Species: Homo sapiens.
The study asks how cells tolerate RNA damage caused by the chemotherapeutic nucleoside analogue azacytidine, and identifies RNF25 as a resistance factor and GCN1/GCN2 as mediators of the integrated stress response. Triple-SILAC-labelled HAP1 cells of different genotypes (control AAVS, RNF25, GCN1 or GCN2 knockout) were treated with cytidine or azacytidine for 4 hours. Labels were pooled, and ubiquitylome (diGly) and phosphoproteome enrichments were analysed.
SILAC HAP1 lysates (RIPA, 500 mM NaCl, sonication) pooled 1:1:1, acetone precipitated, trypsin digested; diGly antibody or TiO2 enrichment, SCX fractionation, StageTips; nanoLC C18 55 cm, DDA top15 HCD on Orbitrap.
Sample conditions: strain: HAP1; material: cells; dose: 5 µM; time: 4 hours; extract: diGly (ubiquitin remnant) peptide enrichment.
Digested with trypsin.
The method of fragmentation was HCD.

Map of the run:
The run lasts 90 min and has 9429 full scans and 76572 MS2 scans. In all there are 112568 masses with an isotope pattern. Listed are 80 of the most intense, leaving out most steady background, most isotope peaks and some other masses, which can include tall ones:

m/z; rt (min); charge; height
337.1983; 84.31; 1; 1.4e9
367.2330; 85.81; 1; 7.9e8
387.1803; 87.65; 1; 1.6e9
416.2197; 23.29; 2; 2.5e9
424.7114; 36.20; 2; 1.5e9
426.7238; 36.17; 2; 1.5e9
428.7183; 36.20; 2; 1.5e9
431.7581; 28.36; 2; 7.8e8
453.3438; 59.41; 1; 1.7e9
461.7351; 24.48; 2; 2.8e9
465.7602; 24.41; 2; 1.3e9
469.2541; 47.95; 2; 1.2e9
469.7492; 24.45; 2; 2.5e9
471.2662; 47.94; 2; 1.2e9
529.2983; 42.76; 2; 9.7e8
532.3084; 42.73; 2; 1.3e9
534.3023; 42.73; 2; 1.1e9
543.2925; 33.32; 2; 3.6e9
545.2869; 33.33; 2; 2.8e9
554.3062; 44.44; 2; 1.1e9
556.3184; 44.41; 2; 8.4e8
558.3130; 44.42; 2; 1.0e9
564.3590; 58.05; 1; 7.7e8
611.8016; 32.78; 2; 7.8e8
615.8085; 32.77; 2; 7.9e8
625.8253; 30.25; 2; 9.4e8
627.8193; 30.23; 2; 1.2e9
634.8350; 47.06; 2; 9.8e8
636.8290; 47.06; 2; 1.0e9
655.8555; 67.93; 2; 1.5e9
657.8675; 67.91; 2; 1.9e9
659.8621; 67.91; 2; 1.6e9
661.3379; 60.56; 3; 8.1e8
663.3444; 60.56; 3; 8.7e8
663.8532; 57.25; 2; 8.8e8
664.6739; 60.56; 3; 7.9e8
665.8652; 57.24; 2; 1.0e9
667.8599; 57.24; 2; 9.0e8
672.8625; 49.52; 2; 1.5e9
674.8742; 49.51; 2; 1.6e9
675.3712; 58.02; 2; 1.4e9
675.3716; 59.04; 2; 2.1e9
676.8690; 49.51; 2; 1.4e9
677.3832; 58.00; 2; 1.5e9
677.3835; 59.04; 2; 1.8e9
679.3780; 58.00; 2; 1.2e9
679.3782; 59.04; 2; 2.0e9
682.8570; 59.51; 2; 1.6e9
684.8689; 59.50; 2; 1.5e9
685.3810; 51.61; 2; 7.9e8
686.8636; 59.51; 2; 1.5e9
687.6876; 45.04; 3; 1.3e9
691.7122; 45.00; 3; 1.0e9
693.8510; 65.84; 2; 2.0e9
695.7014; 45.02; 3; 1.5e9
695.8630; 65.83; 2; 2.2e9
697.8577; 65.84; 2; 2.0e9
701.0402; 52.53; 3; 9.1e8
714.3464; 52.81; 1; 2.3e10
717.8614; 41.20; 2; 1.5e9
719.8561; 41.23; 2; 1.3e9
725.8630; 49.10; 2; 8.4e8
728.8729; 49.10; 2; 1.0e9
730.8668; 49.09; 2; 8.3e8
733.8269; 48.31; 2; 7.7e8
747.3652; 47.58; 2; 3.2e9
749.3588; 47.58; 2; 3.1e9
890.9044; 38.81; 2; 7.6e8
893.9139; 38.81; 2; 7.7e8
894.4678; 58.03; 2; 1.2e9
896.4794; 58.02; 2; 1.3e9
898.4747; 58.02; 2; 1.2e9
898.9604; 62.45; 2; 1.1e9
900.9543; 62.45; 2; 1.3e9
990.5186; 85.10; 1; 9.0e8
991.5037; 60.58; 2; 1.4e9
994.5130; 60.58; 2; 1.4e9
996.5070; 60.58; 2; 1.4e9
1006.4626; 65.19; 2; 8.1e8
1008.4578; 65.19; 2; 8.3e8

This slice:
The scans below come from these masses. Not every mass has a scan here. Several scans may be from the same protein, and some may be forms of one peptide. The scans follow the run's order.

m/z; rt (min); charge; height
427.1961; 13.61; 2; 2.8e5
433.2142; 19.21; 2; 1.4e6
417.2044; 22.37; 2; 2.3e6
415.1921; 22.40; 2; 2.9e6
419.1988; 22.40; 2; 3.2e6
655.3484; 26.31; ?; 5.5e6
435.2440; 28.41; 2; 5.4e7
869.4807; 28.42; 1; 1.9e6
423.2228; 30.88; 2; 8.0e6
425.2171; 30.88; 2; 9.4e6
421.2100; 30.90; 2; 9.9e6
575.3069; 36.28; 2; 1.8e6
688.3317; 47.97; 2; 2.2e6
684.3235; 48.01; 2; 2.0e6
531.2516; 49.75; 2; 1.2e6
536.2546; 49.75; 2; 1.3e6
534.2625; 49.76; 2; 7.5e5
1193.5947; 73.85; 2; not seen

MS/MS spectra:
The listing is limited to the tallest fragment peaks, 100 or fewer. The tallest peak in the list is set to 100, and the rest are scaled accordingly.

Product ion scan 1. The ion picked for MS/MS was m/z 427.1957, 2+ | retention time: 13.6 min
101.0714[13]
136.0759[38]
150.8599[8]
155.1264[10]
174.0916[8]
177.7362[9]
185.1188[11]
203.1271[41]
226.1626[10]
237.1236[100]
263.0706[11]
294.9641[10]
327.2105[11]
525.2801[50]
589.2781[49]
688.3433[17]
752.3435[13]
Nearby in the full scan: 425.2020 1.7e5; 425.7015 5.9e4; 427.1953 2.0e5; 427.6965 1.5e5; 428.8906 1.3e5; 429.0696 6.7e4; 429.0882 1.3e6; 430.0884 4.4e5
Best hit: TYDM(ox)TAK(+8), high, 99%
Source protein: Intermembrane lipid transfer protein VPS13C (VPS13C, Q709C8)
Peak annotations: 237.1236 a2; 589.2781 y5; 136.0759 Imm-Y; 752.3435 y6; 263.0706 internal DM(ox); 327.2105 y3; 155.1264 y1; 226.1626 y2

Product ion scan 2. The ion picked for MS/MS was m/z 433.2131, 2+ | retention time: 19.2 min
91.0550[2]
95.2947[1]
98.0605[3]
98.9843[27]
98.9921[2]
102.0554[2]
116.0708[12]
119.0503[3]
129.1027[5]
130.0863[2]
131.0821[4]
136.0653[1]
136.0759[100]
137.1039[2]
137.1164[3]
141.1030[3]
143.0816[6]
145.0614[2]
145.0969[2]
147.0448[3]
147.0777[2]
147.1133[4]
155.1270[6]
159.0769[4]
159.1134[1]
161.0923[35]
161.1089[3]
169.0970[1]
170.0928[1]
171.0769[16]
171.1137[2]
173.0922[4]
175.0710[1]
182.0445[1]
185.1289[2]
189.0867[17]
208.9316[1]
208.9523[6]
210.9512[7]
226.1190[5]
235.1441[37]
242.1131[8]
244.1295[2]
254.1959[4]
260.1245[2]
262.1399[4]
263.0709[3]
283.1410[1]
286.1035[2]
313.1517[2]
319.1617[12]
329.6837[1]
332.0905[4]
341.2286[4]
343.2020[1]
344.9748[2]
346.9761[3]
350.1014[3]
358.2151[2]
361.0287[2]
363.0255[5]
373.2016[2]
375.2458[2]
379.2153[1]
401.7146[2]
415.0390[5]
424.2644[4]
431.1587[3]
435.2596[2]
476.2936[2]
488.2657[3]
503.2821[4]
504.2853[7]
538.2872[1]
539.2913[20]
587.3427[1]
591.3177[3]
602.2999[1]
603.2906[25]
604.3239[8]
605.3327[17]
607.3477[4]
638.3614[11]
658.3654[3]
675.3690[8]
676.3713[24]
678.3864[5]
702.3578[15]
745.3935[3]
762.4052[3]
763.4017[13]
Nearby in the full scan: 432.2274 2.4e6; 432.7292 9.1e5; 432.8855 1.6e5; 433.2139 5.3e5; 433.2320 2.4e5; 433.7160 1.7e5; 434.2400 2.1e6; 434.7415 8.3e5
Best hit: YVDM(ox)SVK(+8), fairly high, 85%; alternatively other, very low, 15%
Source protein: ATP synthase peripheral stalk subunit OSCP, mitochondrial (ATP5PO, P48047)
Peak annotations: 136.0759 Imm-Y; 235.1441 a2; 603.2906 y5; 539.2913 y5-CH4SO; 702.3578 y6; 638.3614 y6-CH4SO; 155.1270 y1; 332.0905 internal DM(ox)S-H2O; 341.2286 y3; 424.2644 y4-CH4SO; 254.1959 y2; 137.1164 y1-H2O; 488.2657 y4; 350.1014 internal DM(ox)S

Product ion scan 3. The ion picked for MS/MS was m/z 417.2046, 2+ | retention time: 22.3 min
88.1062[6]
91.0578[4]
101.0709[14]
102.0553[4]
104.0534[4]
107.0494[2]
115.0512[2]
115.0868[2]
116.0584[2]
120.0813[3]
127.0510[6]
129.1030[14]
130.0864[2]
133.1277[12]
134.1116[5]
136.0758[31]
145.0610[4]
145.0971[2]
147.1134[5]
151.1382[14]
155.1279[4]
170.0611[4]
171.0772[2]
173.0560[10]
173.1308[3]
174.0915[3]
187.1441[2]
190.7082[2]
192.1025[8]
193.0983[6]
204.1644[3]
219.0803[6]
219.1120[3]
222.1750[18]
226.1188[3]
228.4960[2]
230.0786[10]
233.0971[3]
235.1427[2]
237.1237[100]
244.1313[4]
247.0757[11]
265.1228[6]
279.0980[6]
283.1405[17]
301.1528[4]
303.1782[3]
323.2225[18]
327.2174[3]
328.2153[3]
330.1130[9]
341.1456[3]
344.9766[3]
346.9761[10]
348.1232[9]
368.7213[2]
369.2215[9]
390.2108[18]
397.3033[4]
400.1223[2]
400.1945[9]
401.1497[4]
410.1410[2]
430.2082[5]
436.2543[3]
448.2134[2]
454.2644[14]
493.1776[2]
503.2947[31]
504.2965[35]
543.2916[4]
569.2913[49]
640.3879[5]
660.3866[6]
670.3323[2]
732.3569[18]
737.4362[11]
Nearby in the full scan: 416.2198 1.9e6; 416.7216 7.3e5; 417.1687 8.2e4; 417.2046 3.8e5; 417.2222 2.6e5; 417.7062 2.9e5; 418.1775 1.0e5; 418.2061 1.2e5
Best hit: TYDMTAK(+4), high, 99%
Source protein: Intermembrane lipid transfer protein VPS13C (VPS13C, Q709C8)
Peak annotations: 237.1237 a2; 569.2913 y5; 136.0758 Imm-Y; 323.2225 y3; 222.1750 y2; 732.3569 y6; 454.2644 y4; 151.1382 y1; 133.1277 y1-H2O; 247.0757 internal DM; 348.1232 internal DMT; 330.1130 internal DMT-H2O; 265.1228 b2; 279.0980 internal YD; 219.0803 internal DM-CO; 134.1116 y1-NH3; 104.0534 Imm-M; 436.2543 y4-H2O; 204.1644 y2-H2O; 233.0971 internal MT; 493.1776 b4-H2O; 410.1410 internal YDM

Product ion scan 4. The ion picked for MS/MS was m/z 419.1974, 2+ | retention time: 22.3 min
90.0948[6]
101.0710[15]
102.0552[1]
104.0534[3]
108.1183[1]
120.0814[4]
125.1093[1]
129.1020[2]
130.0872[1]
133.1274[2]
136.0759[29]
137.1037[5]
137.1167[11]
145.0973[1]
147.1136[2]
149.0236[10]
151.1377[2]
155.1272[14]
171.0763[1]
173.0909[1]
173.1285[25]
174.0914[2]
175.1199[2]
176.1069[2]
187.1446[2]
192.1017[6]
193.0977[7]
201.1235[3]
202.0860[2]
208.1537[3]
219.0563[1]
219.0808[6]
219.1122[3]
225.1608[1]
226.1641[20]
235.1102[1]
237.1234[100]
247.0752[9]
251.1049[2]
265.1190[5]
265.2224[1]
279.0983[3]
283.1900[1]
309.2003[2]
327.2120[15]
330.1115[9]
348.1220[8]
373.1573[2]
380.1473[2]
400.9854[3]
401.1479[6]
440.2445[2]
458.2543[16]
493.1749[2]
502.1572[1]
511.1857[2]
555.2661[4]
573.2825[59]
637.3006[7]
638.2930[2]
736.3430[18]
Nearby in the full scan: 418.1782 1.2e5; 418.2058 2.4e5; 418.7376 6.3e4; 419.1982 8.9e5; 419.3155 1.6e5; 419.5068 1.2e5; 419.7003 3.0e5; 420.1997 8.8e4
Against scan 1, this peptide measures about 16.00 Da lighter. Recurring here: that scan's y1, y2 and y3. Shifted by that mass: scan 1's y5 to 573.2825, y6 to 736.3430.
Best hit: TYDMTAK(+8), high, 99%
Source protein: Intermembrane lipid transfer protein VPS13C (VPS13C, Q709C8)
Peak annotations: 237.1234 a2; 573.2825 y5; 136.0759 Imm-Y; 226.1641 y2; 736.3430 y6; 458.2543 y4; 327.2120 y3; 155.1272 y1; 137.1167 y1-H2O; 247.0752 internal DM; 330.1115 internal DMT-H2O; 348.1220 internal DMT; 219.0808 internal DM-CO; 265.1190 b2; 555.2661 y5-H2O; 279.0983 internal YD; 104.0534 Imm-M; 208.1537 y2-H2O; 309.2003 y3-H2O; 380.1473 b3; 440.2445 y4-H2O; 251.1049 internal YD-CO; 493.1749 b4-H2O; 511.1857 b4; 145.0973 internal TA-CO; 173.0909 internal TA

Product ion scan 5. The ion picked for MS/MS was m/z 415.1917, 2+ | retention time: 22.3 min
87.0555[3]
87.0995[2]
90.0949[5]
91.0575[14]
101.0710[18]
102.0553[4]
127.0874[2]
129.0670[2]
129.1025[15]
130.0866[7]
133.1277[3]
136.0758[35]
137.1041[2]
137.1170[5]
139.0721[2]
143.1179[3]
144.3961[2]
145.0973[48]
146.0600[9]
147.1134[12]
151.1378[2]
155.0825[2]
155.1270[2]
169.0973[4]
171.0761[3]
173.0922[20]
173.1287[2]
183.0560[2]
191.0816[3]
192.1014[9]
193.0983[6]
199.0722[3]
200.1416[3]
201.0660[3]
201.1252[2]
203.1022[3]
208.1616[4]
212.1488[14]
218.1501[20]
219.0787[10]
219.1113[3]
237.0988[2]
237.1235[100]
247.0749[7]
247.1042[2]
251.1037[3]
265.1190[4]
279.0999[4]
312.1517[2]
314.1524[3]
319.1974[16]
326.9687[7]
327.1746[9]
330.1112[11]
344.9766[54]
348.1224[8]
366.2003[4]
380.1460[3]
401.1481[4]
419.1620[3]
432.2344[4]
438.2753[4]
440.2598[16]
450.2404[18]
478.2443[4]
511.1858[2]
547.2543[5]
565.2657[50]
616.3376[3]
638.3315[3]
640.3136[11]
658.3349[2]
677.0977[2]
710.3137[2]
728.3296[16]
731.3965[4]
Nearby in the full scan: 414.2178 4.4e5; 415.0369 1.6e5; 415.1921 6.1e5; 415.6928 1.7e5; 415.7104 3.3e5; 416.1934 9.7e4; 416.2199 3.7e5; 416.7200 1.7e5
Relative to scan 3, this peptide measures about 4.03 Da lighter. The peaks in common include scan 3's b2. Moved by the same mass: that scan's y1 to 147.1134, y2 to 218.1501, y3 to 319.1974, y4 to 450.2404, y5 to 565.2657.
Best hit: TYDMTAK, high, 99%
Source protein: Intermembrane lipid transfer protein VPS13C (VPS13C, Q709C8)
Peak annotations: 237.1235 a2; 565.2657 y5; 145.0973 internal TA-CO; 136.0758 Imm-Y; 218.1501 y2; 173.0922 internal TA; 450.2404 y4; 728.3296 y6; 319.1974 y3; 129.1025 y1-H2O; 147.1134 y1; 330.1112 internal DMT-H2O; 219.0787 internal DM-CO; 348.1224 internal DMT; 247.0749 internal DM; 130.0866 y1-NH3; 547.2543 y5-H2O; 279.0999 internal YD; 265.1190 b2; 380.1460 b3; 251.1037 internal YD-CO; 419.1620 internal DMTA; 200.1416 y2-H2O; 201.1252 y2-NH3; 155.0825 internal TA-H2O; 710.3137 y6-H2O; 511.1858 b4

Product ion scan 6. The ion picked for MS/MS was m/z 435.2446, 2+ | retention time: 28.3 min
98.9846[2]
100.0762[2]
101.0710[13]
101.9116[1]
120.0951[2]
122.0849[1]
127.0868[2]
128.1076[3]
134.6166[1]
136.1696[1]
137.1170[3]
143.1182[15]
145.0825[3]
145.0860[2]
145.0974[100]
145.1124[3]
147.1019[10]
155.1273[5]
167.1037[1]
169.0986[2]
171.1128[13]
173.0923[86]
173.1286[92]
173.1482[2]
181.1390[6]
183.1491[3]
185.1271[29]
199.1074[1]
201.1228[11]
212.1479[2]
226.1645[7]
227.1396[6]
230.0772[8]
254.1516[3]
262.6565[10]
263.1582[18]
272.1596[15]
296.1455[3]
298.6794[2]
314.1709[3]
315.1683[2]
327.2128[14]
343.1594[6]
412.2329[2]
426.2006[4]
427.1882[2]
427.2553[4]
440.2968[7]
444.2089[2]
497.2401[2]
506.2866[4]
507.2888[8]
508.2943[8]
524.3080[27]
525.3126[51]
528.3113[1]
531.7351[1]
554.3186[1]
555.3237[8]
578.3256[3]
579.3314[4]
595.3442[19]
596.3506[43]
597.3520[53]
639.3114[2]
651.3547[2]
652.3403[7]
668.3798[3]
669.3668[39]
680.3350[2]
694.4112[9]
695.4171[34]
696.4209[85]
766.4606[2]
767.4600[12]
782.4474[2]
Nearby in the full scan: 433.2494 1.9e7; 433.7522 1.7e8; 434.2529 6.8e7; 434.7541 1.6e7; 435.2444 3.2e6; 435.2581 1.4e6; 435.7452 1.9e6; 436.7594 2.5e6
Best hit: SLNDITAK(+8), high, 98%
Source protein: ATP synthase peripheral stalk subunit OSCP, mitochondrial (ATP5PO, P48047)
Peak annotations: 173.1286 a2; 669.3668 y6; 327.2128 y3; 201.1228 b2; 555.3237 y5; 226.1645 y2; 440.2968 y4; 652.3403 y6-NH3; 343.1594 internal LND; 155.1273 y1; 137.1170 y1-H2O; 444.2089 internal NDIT; 651.3547 y6-H2O; 782.4474 y7; 315.1683 b3

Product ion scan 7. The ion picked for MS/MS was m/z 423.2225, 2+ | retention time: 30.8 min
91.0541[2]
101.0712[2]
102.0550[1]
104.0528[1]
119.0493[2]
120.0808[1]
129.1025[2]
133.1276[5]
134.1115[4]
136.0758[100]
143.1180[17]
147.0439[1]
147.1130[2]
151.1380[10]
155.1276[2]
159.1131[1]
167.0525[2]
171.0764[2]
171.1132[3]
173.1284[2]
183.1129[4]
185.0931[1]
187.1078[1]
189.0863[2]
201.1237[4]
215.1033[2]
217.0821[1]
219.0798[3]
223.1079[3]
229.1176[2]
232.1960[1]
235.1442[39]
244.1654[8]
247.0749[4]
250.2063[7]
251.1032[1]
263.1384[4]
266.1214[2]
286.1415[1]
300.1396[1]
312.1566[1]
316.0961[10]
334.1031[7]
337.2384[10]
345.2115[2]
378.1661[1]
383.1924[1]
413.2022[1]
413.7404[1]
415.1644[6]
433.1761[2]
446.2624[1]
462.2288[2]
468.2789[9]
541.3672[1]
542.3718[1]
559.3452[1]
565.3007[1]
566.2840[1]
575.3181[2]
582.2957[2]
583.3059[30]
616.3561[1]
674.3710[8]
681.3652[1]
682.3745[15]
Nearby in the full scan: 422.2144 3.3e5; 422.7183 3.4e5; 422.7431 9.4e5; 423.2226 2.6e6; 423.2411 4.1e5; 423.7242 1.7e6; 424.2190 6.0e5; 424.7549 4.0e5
Compared with scan 2, the neutral mass is about 19.98 Da lighter. Moved by the same mass: scan 2's y4 to 468.2789, y5 to 583.3059, y6 to 682.3745.
Best hit: YVDMSVK(+4), high, 99%
Source protein: ATP synthase peripheral stalk subunit OSCP, mitochondrial (ATP5PO, P48047)
Peak annotations: 136.0758 Imm-Y; 235.1442 a2; 583.3059 y5; 682.3745 y6; 337.2384 y3; 151.1380 y1; 468.2789 y4; 250.2063 y2; 133.1276 y1-H2O; 263.1384 b2; 134.1115 y1-NH3; 247.0749 internal DM; 219.0798 internal MS; 433.1761 internal VDMS; 215.1033 internal VD; 159.1131 internal SV-CO; 104.0528 Imm-M; 378.1661 b3; 566.2840 y5-NH3; 565.3007 y5-H2O; 187.1078 internal SV; 232.1960 y2-H2O

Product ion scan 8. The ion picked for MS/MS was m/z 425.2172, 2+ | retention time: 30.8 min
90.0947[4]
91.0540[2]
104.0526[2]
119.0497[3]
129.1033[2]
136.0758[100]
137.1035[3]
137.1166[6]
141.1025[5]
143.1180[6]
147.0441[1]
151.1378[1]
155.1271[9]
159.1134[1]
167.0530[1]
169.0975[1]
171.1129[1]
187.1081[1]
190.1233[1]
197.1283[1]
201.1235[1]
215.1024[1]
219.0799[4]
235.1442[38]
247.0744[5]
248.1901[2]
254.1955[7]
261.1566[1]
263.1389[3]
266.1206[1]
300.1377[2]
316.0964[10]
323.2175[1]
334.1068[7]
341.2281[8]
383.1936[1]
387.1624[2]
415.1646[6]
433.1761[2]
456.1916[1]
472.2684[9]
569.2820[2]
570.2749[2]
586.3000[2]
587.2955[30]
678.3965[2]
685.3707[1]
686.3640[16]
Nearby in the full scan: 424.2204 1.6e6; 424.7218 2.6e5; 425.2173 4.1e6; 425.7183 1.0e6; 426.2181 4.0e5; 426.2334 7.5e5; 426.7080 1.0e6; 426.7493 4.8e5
Relative to scan 2, this peptide measures about 15.99 Da lighter. Recurring here: scan 2's y1, y2 and y3. Moved by the same mass: that scan's y4 to 472.2684, y5 to 587.2955, y6 to 686.3640.
Best hit: YVDMSVK(+8), high, 99%
Source protein: ATP synthase peripheral stalk subunit OSCP, mitochondrial (ATP5PO, P48047)
Peak annotations: 136.0758 Imm-Y; 235.1442 a2; 587.2955 y5; 686.3640 y6; 316.0964 internal DMS-H2O; 155.1271 y1; 472.2684 y4; 341.2281 y3; 254.1955 y2; 334.1068 internal DMS; 137.1166 y1-H2O; 247.0744 internal DM; 219.0799 internal MS; 263.1389 b2; 433.1761 internal VDMS; 570.2749 y5-NH3; 569.2820 y5-H2O; 104.0526 Imm-M; 169.0975 internal SV-H2O; 215.1024 internal VD; 187.1081 internal SV; 159.1134 internal SV-CO; 323.2175 y3-H2O

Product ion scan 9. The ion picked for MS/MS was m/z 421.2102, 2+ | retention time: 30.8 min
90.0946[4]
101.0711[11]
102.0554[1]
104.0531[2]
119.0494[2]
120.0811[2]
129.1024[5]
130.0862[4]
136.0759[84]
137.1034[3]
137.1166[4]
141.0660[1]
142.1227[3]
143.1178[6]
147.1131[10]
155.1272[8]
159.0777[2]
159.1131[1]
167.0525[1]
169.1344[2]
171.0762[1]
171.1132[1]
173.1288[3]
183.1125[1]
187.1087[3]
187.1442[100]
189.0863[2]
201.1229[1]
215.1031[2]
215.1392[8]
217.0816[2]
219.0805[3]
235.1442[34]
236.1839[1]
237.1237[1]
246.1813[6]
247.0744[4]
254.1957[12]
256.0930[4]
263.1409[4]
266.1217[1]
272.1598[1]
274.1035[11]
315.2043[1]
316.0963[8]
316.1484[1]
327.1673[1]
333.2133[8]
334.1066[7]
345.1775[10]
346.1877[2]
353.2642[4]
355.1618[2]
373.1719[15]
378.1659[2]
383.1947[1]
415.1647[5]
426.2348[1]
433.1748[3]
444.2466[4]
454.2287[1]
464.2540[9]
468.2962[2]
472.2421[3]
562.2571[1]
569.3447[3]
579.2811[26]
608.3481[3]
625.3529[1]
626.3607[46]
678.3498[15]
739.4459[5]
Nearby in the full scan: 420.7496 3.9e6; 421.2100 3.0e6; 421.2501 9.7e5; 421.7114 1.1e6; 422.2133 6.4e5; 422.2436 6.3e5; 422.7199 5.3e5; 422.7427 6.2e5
Compared with scan 7, this peptide measures about 4.02 Da lighter. Shared peaks include that scan's b2 and b3. Shifted by that mass: that scan's y1 to 147.1131, y2 to 246.1813, y3 to 333.2133, y4 to 464.2540, y5 to 579.2811.
Best hit: YVDMSVK, high, 99%
Source protein: ATP synthase peripheral stalk subunit OSCP, mitochondrial (ATP5PO, P48047)
Peak annotations: 136.0759 Imm-Y; 235.1442 a2; 579.2811 y5; 678.3498 y6; 147.1131 y1; 464.2540 y4; 333.2133 y3; 316.0963 internal DMS-H2O; 334.1066 internal DMS; 246.1813 y2; 129.1024 y1-H2O; 263.1409 b2; 130.0862 y1-NH3; 433.1748 internal VDMS; 104.0531 Imm-M; 378.1659 b3; 315.2043 y3-H2O; 562.2571 y5-NH3

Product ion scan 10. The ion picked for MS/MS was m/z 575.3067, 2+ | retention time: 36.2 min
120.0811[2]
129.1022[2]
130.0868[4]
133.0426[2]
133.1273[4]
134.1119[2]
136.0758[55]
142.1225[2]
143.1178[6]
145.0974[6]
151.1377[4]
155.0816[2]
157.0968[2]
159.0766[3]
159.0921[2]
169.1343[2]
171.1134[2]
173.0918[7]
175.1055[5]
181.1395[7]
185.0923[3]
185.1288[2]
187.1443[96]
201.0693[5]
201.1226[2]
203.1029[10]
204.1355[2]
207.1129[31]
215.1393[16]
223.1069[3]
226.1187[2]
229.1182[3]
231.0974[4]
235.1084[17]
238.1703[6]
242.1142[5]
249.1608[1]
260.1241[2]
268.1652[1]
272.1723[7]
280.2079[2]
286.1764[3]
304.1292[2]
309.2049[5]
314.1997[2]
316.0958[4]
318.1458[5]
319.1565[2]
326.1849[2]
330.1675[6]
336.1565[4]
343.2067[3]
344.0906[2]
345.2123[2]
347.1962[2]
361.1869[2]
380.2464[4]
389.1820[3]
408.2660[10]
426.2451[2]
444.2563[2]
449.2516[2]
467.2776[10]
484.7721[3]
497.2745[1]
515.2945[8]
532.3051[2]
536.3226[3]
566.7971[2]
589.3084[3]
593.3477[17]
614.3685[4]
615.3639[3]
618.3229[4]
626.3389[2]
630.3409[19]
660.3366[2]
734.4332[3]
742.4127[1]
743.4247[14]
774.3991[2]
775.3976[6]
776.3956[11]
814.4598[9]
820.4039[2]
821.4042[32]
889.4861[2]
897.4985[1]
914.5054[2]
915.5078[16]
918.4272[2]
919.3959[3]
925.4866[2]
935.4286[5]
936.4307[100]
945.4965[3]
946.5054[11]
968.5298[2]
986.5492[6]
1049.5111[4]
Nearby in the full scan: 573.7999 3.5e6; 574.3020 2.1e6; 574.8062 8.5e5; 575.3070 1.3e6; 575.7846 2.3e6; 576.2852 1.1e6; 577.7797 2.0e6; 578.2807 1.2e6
Best hit: YATALYSAASK(+4), high, 99%
Source protein: ATP synthase peripheral stalk subunit OSCP, mitochondrial (ATP5PO, P48047)
Peak annotations: 136.0758 Imm-Y; 207.1129 a2; 630.3409 y6; 235.1084 b2; 915.5078 y9; 743.4247 y7; 467.2776 y5; 814.4598 y8; 238.1703 y2; 986.5492 y10; 318.1458 b3-H2O; 309.2049 y3; 336.1565 b3; 151.1377 y1; 380.2464 y4; 133.1273 y1-H2O; 389.1820 b4-H2O; 484.7721 y10-H2O^2; 286.1764 internal TAL; 449.2516 y9-H2O^2; 566.7971 prec-NH3^2; 968.5298 y10-H2O; 134.1119 y1-NH3; 268.1652 internal TAL-H2O; 897.4985 y9-H2O

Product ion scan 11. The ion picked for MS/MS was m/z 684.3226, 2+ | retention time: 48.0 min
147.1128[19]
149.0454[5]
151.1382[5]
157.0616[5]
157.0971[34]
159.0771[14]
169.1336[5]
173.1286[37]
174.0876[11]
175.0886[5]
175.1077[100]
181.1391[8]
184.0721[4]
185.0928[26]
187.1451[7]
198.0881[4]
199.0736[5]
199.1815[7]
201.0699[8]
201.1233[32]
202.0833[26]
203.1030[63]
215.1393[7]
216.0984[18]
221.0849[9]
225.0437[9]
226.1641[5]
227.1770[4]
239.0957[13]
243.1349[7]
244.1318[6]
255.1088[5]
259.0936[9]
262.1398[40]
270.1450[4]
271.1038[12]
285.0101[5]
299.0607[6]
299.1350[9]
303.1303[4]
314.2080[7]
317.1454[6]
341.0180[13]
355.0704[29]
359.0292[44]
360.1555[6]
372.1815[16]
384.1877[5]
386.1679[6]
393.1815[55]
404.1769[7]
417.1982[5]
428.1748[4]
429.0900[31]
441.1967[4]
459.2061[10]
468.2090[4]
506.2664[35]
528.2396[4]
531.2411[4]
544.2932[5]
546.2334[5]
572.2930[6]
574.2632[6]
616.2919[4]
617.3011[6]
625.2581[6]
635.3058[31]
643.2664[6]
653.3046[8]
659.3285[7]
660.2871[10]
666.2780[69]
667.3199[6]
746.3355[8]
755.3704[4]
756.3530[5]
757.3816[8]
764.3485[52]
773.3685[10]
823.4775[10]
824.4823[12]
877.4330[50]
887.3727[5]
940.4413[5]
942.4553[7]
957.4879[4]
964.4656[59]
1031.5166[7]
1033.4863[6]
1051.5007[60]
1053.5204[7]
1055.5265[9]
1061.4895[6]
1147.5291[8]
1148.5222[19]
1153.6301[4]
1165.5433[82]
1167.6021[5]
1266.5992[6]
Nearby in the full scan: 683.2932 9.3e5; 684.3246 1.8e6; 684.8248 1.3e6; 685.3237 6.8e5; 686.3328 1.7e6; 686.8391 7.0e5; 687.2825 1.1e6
Best hit: TTNSSLEEIMDK, high, 99%
Source protein: Intermembrane lipid transfer protein VPS13C (VPS13C, Q709C8)
Peak annotations: 175.1077 a2; 1165.5433 y10; 203.1030 b2; 1051.5007 y9; 964.4656 y8; 393.1815 y3; 764.3485 y6; 877.4330 y7; 262.1398 y2; 173.1286 internal SL-CO; 506.2664 y4; 201.1233 internal SL; 635.3058 y5; 185.0928 b2-H2O; 202.0833 internal NS; 147.1128 y1; 1148.5222 y10-NH3; 216.0984 internal TN; 174.0876 internal NS-CO; 459.2061 internal SLEE; 259.0936 internal EE; 299.1350 b3-H2O; 1147.5291 y10-H2O; 746.3355 y6-H2O; 243.1349 internal LE; 215.1393 internal LE-CO; 404.1769 b4; 386.1679 b4-H2O; 617.3011 y5-H2O; 317.1454 b3; 1033.4863 y9-H2O; 1266.5992 y11; 574.2632 y10-H2O^2; 244.1318 y2-H2O; 417.1982 internal SSLE; 198.0881 internal TN-H2O; 303.1303 internal TNS; 184.0721 internal NS-H2O

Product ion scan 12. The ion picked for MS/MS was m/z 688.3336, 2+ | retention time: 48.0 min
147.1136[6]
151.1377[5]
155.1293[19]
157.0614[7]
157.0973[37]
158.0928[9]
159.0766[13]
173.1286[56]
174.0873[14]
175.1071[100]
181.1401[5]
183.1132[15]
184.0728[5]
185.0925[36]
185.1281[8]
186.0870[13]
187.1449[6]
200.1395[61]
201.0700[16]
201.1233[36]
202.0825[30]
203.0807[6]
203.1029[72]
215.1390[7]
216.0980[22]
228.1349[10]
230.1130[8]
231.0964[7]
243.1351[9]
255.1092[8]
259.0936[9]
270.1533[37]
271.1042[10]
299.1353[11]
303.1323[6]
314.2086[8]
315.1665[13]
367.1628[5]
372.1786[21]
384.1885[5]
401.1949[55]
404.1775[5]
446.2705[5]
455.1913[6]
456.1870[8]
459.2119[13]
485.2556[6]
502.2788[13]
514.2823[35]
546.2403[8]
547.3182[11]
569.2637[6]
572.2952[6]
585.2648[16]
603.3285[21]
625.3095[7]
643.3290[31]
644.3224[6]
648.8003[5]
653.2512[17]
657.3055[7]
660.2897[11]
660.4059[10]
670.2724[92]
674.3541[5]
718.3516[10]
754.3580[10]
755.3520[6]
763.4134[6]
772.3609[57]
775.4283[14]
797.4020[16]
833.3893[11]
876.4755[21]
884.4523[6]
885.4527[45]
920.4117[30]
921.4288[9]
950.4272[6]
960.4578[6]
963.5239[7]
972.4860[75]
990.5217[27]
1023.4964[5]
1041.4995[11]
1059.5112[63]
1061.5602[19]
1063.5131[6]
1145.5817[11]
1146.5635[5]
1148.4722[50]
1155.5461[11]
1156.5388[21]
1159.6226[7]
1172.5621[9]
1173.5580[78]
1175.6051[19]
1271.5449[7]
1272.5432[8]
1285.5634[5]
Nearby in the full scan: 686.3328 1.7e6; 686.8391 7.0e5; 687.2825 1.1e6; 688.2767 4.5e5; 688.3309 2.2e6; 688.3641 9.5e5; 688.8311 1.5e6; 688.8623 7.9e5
Relative to scan 11, this peptide measures about 8.02 Da heavier. Shared peaks include that scan's b2 and b4. Shifted by that mass: scan 11's y1 to 155.1293, y3 to 401.1949, y4 to 514.2823, y5 to 643.3290, y6 to 772.3609.
Best hit: TTNSSLEEIMDK(+8), high, 99%
Source protein: Intermembrane lipid transfer protein VPS13C (VPS13C, Q709C8)
Peak annotations: 175.1071 a2; 1173.5580 y10; 972.4860 y8; 203.1029 b2; 1059.5112 y9; 772.3609 y6; 173.1286 internal SL-CO; 401.1949 y3; 885.4527 y7; 270.1533 y2; 201.1233 internal SL; 185.0925 b2-H2O; 514.2823 y4; 643.3290 y5; 202.0825 internal NS; 216.0980 internal TN; 372.1786 internal LEE; 1156.5388 y10-NH3; 155.1293 y1; 183.1132 internal SL-H2O; 174.0873 internal NS-CO; 459.2119 internal SLEE; 1155.5461 y10-H2O; 299.1353 b3-H2O; 1041.4995 y9-H2O; 754.3580 y6-H2O; 243.1351 internal LE; 259.0936 internal EE; 625.3095 y5-H2O; 215.1390 internal LE-CO; 231.0964 internal EE-CO; 755.3520 y6-NH3; 303.1323 internal TNS; 184.0728 internal NS-H2O; 404.1775 b4

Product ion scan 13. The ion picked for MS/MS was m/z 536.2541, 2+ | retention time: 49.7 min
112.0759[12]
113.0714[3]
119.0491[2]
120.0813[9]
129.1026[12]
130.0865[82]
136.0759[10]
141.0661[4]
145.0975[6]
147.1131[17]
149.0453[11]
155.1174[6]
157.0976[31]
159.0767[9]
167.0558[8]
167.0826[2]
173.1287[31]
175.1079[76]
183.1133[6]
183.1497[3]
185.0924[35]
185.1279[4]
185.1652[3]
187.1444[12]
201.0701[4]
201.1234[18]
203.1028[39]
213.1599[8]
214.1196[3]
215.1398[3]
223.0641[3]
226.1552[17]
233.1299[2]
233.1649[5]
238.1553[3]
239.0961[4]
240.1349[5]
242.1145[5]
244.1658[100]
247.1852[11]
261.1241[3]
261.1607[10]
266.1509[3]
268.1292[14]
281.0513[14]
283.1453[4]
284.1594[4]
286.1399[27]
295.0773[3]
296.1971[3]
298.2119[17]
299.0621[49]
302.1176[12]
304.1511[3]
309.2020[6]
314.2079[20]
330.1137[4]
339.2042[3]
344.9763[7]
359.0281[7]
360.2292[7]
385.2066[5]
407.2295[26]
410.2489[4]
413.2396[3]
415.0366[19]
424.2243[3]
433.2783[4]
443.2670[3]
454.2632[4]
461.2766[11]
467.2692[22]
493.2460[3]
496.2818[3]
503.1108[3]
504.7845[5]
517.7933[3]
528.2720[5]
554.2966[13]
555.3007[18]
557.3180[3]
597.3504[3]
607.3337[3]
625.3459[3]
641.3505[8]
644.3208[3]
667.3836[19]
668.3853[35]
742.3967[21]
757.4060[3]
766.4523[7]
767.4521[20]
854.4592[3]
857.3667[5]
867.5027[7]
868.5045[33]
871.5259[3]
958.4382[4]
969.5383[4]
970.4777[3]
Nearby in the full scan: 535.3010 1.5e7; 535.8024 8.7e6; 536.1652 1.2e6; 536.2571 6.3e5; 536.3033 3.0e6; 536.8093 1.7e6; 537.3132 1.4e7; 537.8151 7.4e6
Best hit: TC[+125.0477]TLDDLR[+10.0083], medium, 75%; alternatively other, very low, 25%
Source protein: Intermembrane lipid transfer protein VPS13C (VPS13C, Q709C8), if the peptide is right
Peak annotations: 742.3967 y6; 298.2119 y2; 302.1176 a2; 641.3505 y5; 528.2720 y4; 185.1279 y1; 330.1137 b2; 413.2396 y3

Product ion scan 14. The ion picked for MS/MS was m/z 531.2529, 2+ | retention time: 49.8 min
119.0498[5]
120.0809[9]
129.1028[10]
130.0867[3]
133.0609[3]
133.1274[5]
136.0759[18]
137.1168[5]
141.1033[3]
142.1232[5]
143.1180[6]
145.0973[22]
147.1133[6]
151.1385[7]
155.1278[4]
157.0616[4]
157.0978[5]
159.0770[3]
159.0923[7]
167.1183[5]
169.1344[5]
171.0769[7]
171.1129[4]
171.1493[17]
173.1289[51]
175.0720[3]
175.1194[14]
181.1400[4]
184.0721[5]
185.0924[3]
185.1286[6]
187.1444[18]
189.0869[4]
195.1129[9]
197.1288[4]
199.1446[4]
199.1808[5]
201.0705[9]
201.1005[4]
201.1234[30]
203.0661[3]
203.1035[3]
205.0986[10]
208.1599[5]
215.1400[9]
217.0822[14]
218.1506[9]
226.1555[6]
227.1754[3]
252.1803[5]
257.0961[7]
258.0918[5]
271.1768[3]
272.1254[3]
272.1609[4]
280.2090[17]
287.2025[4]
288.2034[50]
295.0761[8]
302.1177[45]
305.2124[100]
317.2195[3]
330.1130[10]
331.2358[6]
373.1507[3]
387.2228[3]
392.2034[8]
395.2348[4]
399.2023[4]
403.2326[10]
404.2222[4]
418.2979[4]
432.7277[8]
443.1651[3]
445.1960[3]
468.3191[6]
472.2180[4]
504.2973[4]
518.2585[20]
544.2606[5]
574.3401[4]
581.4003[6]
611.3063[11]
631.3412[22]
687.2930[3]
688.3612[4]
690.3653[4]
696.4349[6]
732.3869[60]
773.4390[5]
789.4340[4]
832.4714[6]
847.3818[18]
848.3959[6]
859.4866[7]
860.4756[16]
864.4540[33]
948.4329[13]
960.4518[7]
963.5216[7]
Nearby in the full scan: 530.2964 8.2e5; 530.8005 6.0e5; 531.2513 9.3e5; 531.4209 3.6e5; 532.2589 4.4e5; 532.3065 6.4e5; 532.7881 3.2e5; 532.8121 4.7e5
Best hit: TC[+125.0477]TLDDLR, fairly high, 90%
Source protein: Intermembrane lipid transfer protein VPS13C (VPS13C, Q709C8)
Peak annotations: 732.3869 y6; 288.2034 y2; 302.1177 a2; 631.3412 y5; 518.2585 y4; 175.1194 y1; 403.2326 y3; 330.1130 b2; 960.4518 y7; 472.2180 y7-NH3^2; 445.1960 internal TLDD; 271.1768 y2-NH3

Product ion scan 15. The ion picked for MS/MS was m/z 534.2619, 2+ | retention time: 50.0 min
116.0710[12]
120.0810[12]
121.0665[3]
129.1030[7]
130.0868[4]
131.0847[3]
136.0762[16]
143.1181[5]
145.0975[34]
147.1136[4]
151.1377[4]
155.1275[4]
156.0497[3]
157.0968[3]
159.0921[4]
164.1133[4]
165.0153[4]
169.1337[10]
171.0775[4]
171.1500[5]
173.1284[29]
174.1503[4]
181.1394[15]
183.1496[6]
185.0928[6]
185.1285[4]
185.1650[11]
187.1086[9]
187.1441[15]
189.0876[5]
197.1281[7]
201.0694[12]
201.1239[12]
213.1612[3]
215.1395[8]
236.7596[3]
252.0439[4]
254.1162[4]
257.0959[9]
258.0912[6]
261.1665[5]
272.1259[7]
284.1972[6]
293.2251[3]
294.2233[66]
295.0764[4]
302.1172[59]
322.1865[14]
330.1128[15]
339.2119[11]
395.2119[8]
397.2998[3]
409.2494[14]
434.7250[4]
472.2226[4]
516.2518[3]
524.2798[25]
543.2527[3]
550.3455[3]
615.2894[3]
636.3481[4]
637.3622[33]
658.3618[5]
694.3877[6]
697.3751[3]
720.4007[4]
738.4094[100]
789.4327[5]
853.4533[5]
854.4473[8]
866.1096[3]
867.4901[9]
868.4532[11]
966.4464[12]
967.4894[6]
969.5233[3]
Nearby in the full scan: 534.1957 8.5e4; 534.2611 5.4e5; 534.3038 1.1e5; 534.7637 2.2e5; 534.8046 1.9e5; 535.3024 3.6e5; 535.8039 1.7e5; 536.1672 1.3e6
Relative to scan 14, the neutral mass is about 6.02 Da heavier. Shared peaks include scan 14's b2. Shifted by that mass: that scan's y1 to 181.1394, y2 to 294.2233, y3 to 409.2494, y4 to 524.2798, y5 to 637.3622.
Best hit: TC[+125.0477]TLDDLR[+6.0201], fairly high, 90%
Source protein: Intermembrane lipid transfer protein VPS13C (VPS13C, Q709C8)
Peak annotations: 738.4094 y6; 294.2233 y2; 302.1172 a2; 637.3622 y5; 524.2798 y4; 181.1394 y1; 187.1441 internal TL-CO; 330.1128 b2; 409.2494 y3; 215.1395 internal TL; 197.1281 internal TL-H2O; 720.4007 y6-H2O; 164.1133 y1-NH3

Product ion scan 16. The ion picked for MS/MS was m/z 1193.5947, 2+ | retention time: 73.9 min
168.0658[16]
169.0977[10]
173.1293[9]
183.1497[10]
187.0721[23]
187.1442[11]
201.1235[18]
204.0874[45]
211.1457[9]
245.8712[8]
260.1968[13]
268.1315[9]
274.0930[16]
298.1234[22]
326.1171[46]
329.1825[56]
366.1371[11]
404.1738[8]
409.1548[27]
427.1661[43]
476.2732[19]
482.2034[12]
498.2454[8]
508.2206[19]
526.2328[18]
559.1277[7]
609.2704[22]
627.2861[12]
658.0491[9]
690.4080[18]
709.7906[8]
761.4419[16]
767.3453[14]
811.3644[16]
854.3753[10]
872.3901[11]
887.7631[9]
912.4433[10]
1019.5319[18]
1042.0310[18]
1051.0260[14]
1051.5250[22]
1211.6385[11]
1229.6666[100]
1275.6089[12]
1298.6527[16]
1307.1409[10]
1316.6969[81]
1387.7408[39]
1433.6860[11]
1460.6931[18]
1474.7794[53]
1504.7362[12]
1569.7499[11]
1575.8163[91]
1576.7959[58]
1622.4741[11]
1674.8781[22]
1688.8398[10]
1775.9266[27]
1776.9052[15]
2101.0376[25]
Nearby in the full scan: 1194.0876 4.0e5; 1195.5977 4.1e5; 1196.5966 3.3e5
Best hit: GEVPC[+125.0477]TVTSASPLEEATLSELK, fairly high, 90%
Source protein: ATP synthase peripheral stalk subunit OSCP, mitochondrial (ATP5PO, P48047)
Peak annotations: 1229.6666 y11; 1575.8163 y15; 1316.6969 y12; 1474.7794 y14; 326.1171 internal PC[+125.0477]; 427.1661 internal PC[+125.0477]T; 1387.7408 y13; 409.1548 internal PC[+125.0477]T-H2O; 1775.9266 y17; 2101.0376 y19; 187.0721 b2; 1051.5250 y19^2 13C; 298.1234 internal PC[+125.0477]-CO; 1674.8781 y16; 476.2732 y4; 690.4080 y6; 1019.5319 y9; 201.1235 internal TV; 526.2328 internal VPC[+125.0477]T; 1042.0310 y19-H2O^2; 761.4419 y7; 811.3644 b7; 1051.0260 y19^2; 260.1968 y2; 627.2861 internal PC[+125.0477]TVT; 1211.6385 y11-H2O; 183.1497 internal PL-CO; 268.1315 b3-H2O; 173.1293 internal TV-CO; 211.1457 internal PL

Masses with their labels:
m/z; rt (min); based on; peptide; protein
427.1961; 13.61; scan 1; TYDM(ox)TAK(+8); VPS13C
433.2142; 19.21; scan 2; YVDM(ox)SVK(+8); ATP5PO
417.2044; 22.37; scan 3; TYDMTAK(+4); VPS13C
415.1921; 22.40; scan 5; TYDMTAK; VPS13C
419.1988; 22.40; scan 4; TYDMTAK(+8); VPS13C
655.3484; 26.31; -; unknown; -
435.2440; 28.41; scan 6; SLNDITAK(+8); ATP5PO
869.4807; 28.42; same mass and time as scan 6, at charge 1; SLNDITAK(+8); ATP5PO
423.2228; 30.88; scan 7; YVDMSVK(+4); ATP5PO
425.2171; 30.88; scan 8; YVDMSVK(+8); ATP5PO
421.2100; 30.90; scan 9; YVDMSVK; ATP5PO
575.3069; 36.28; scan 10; YATALYSAASK(+4); ATP5PO
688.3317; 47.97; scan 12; TTNSSLEEIMDK(+8); VPS13C
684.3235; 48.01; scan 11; TTNSSLEEIMDK; VPS13C
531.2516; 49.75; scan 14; TC[+125.0477]TLDDLR; VPS13C
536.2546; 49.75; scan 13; TC[+125.0477]TLDDLR[+10.0083] (uncertain); VPS13C, if the peptide is right
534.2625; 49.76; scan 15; TC[+125.0477]TLDDLR[+6.0201]; VPS13C
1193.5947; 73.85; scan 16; GEVPC[+125.0477]TVTSASPLEEATLSELK; ATP5PO

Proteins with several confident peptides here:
- Scans 1, 3, 4, 5, 11, 12, 14 and 15: 3 peptides of Intermembrane lipid transfer protein VPS13C (VPS13C, Q709C8). These scans cover residues 733-744, 1465-1471 and 1997-2004 of its 3753 residues. Scan 13 may belong here too.
- Scans 2, 6, 7, 8, 9, 10 and 16: 4 peptides of ATP synthase peripheral stalk subunit OSCP, mitochondrial (ATP5PO, P48047). These scans cover residues 41-51, 91-98, 137-158 and 193-199 of its 213 residues.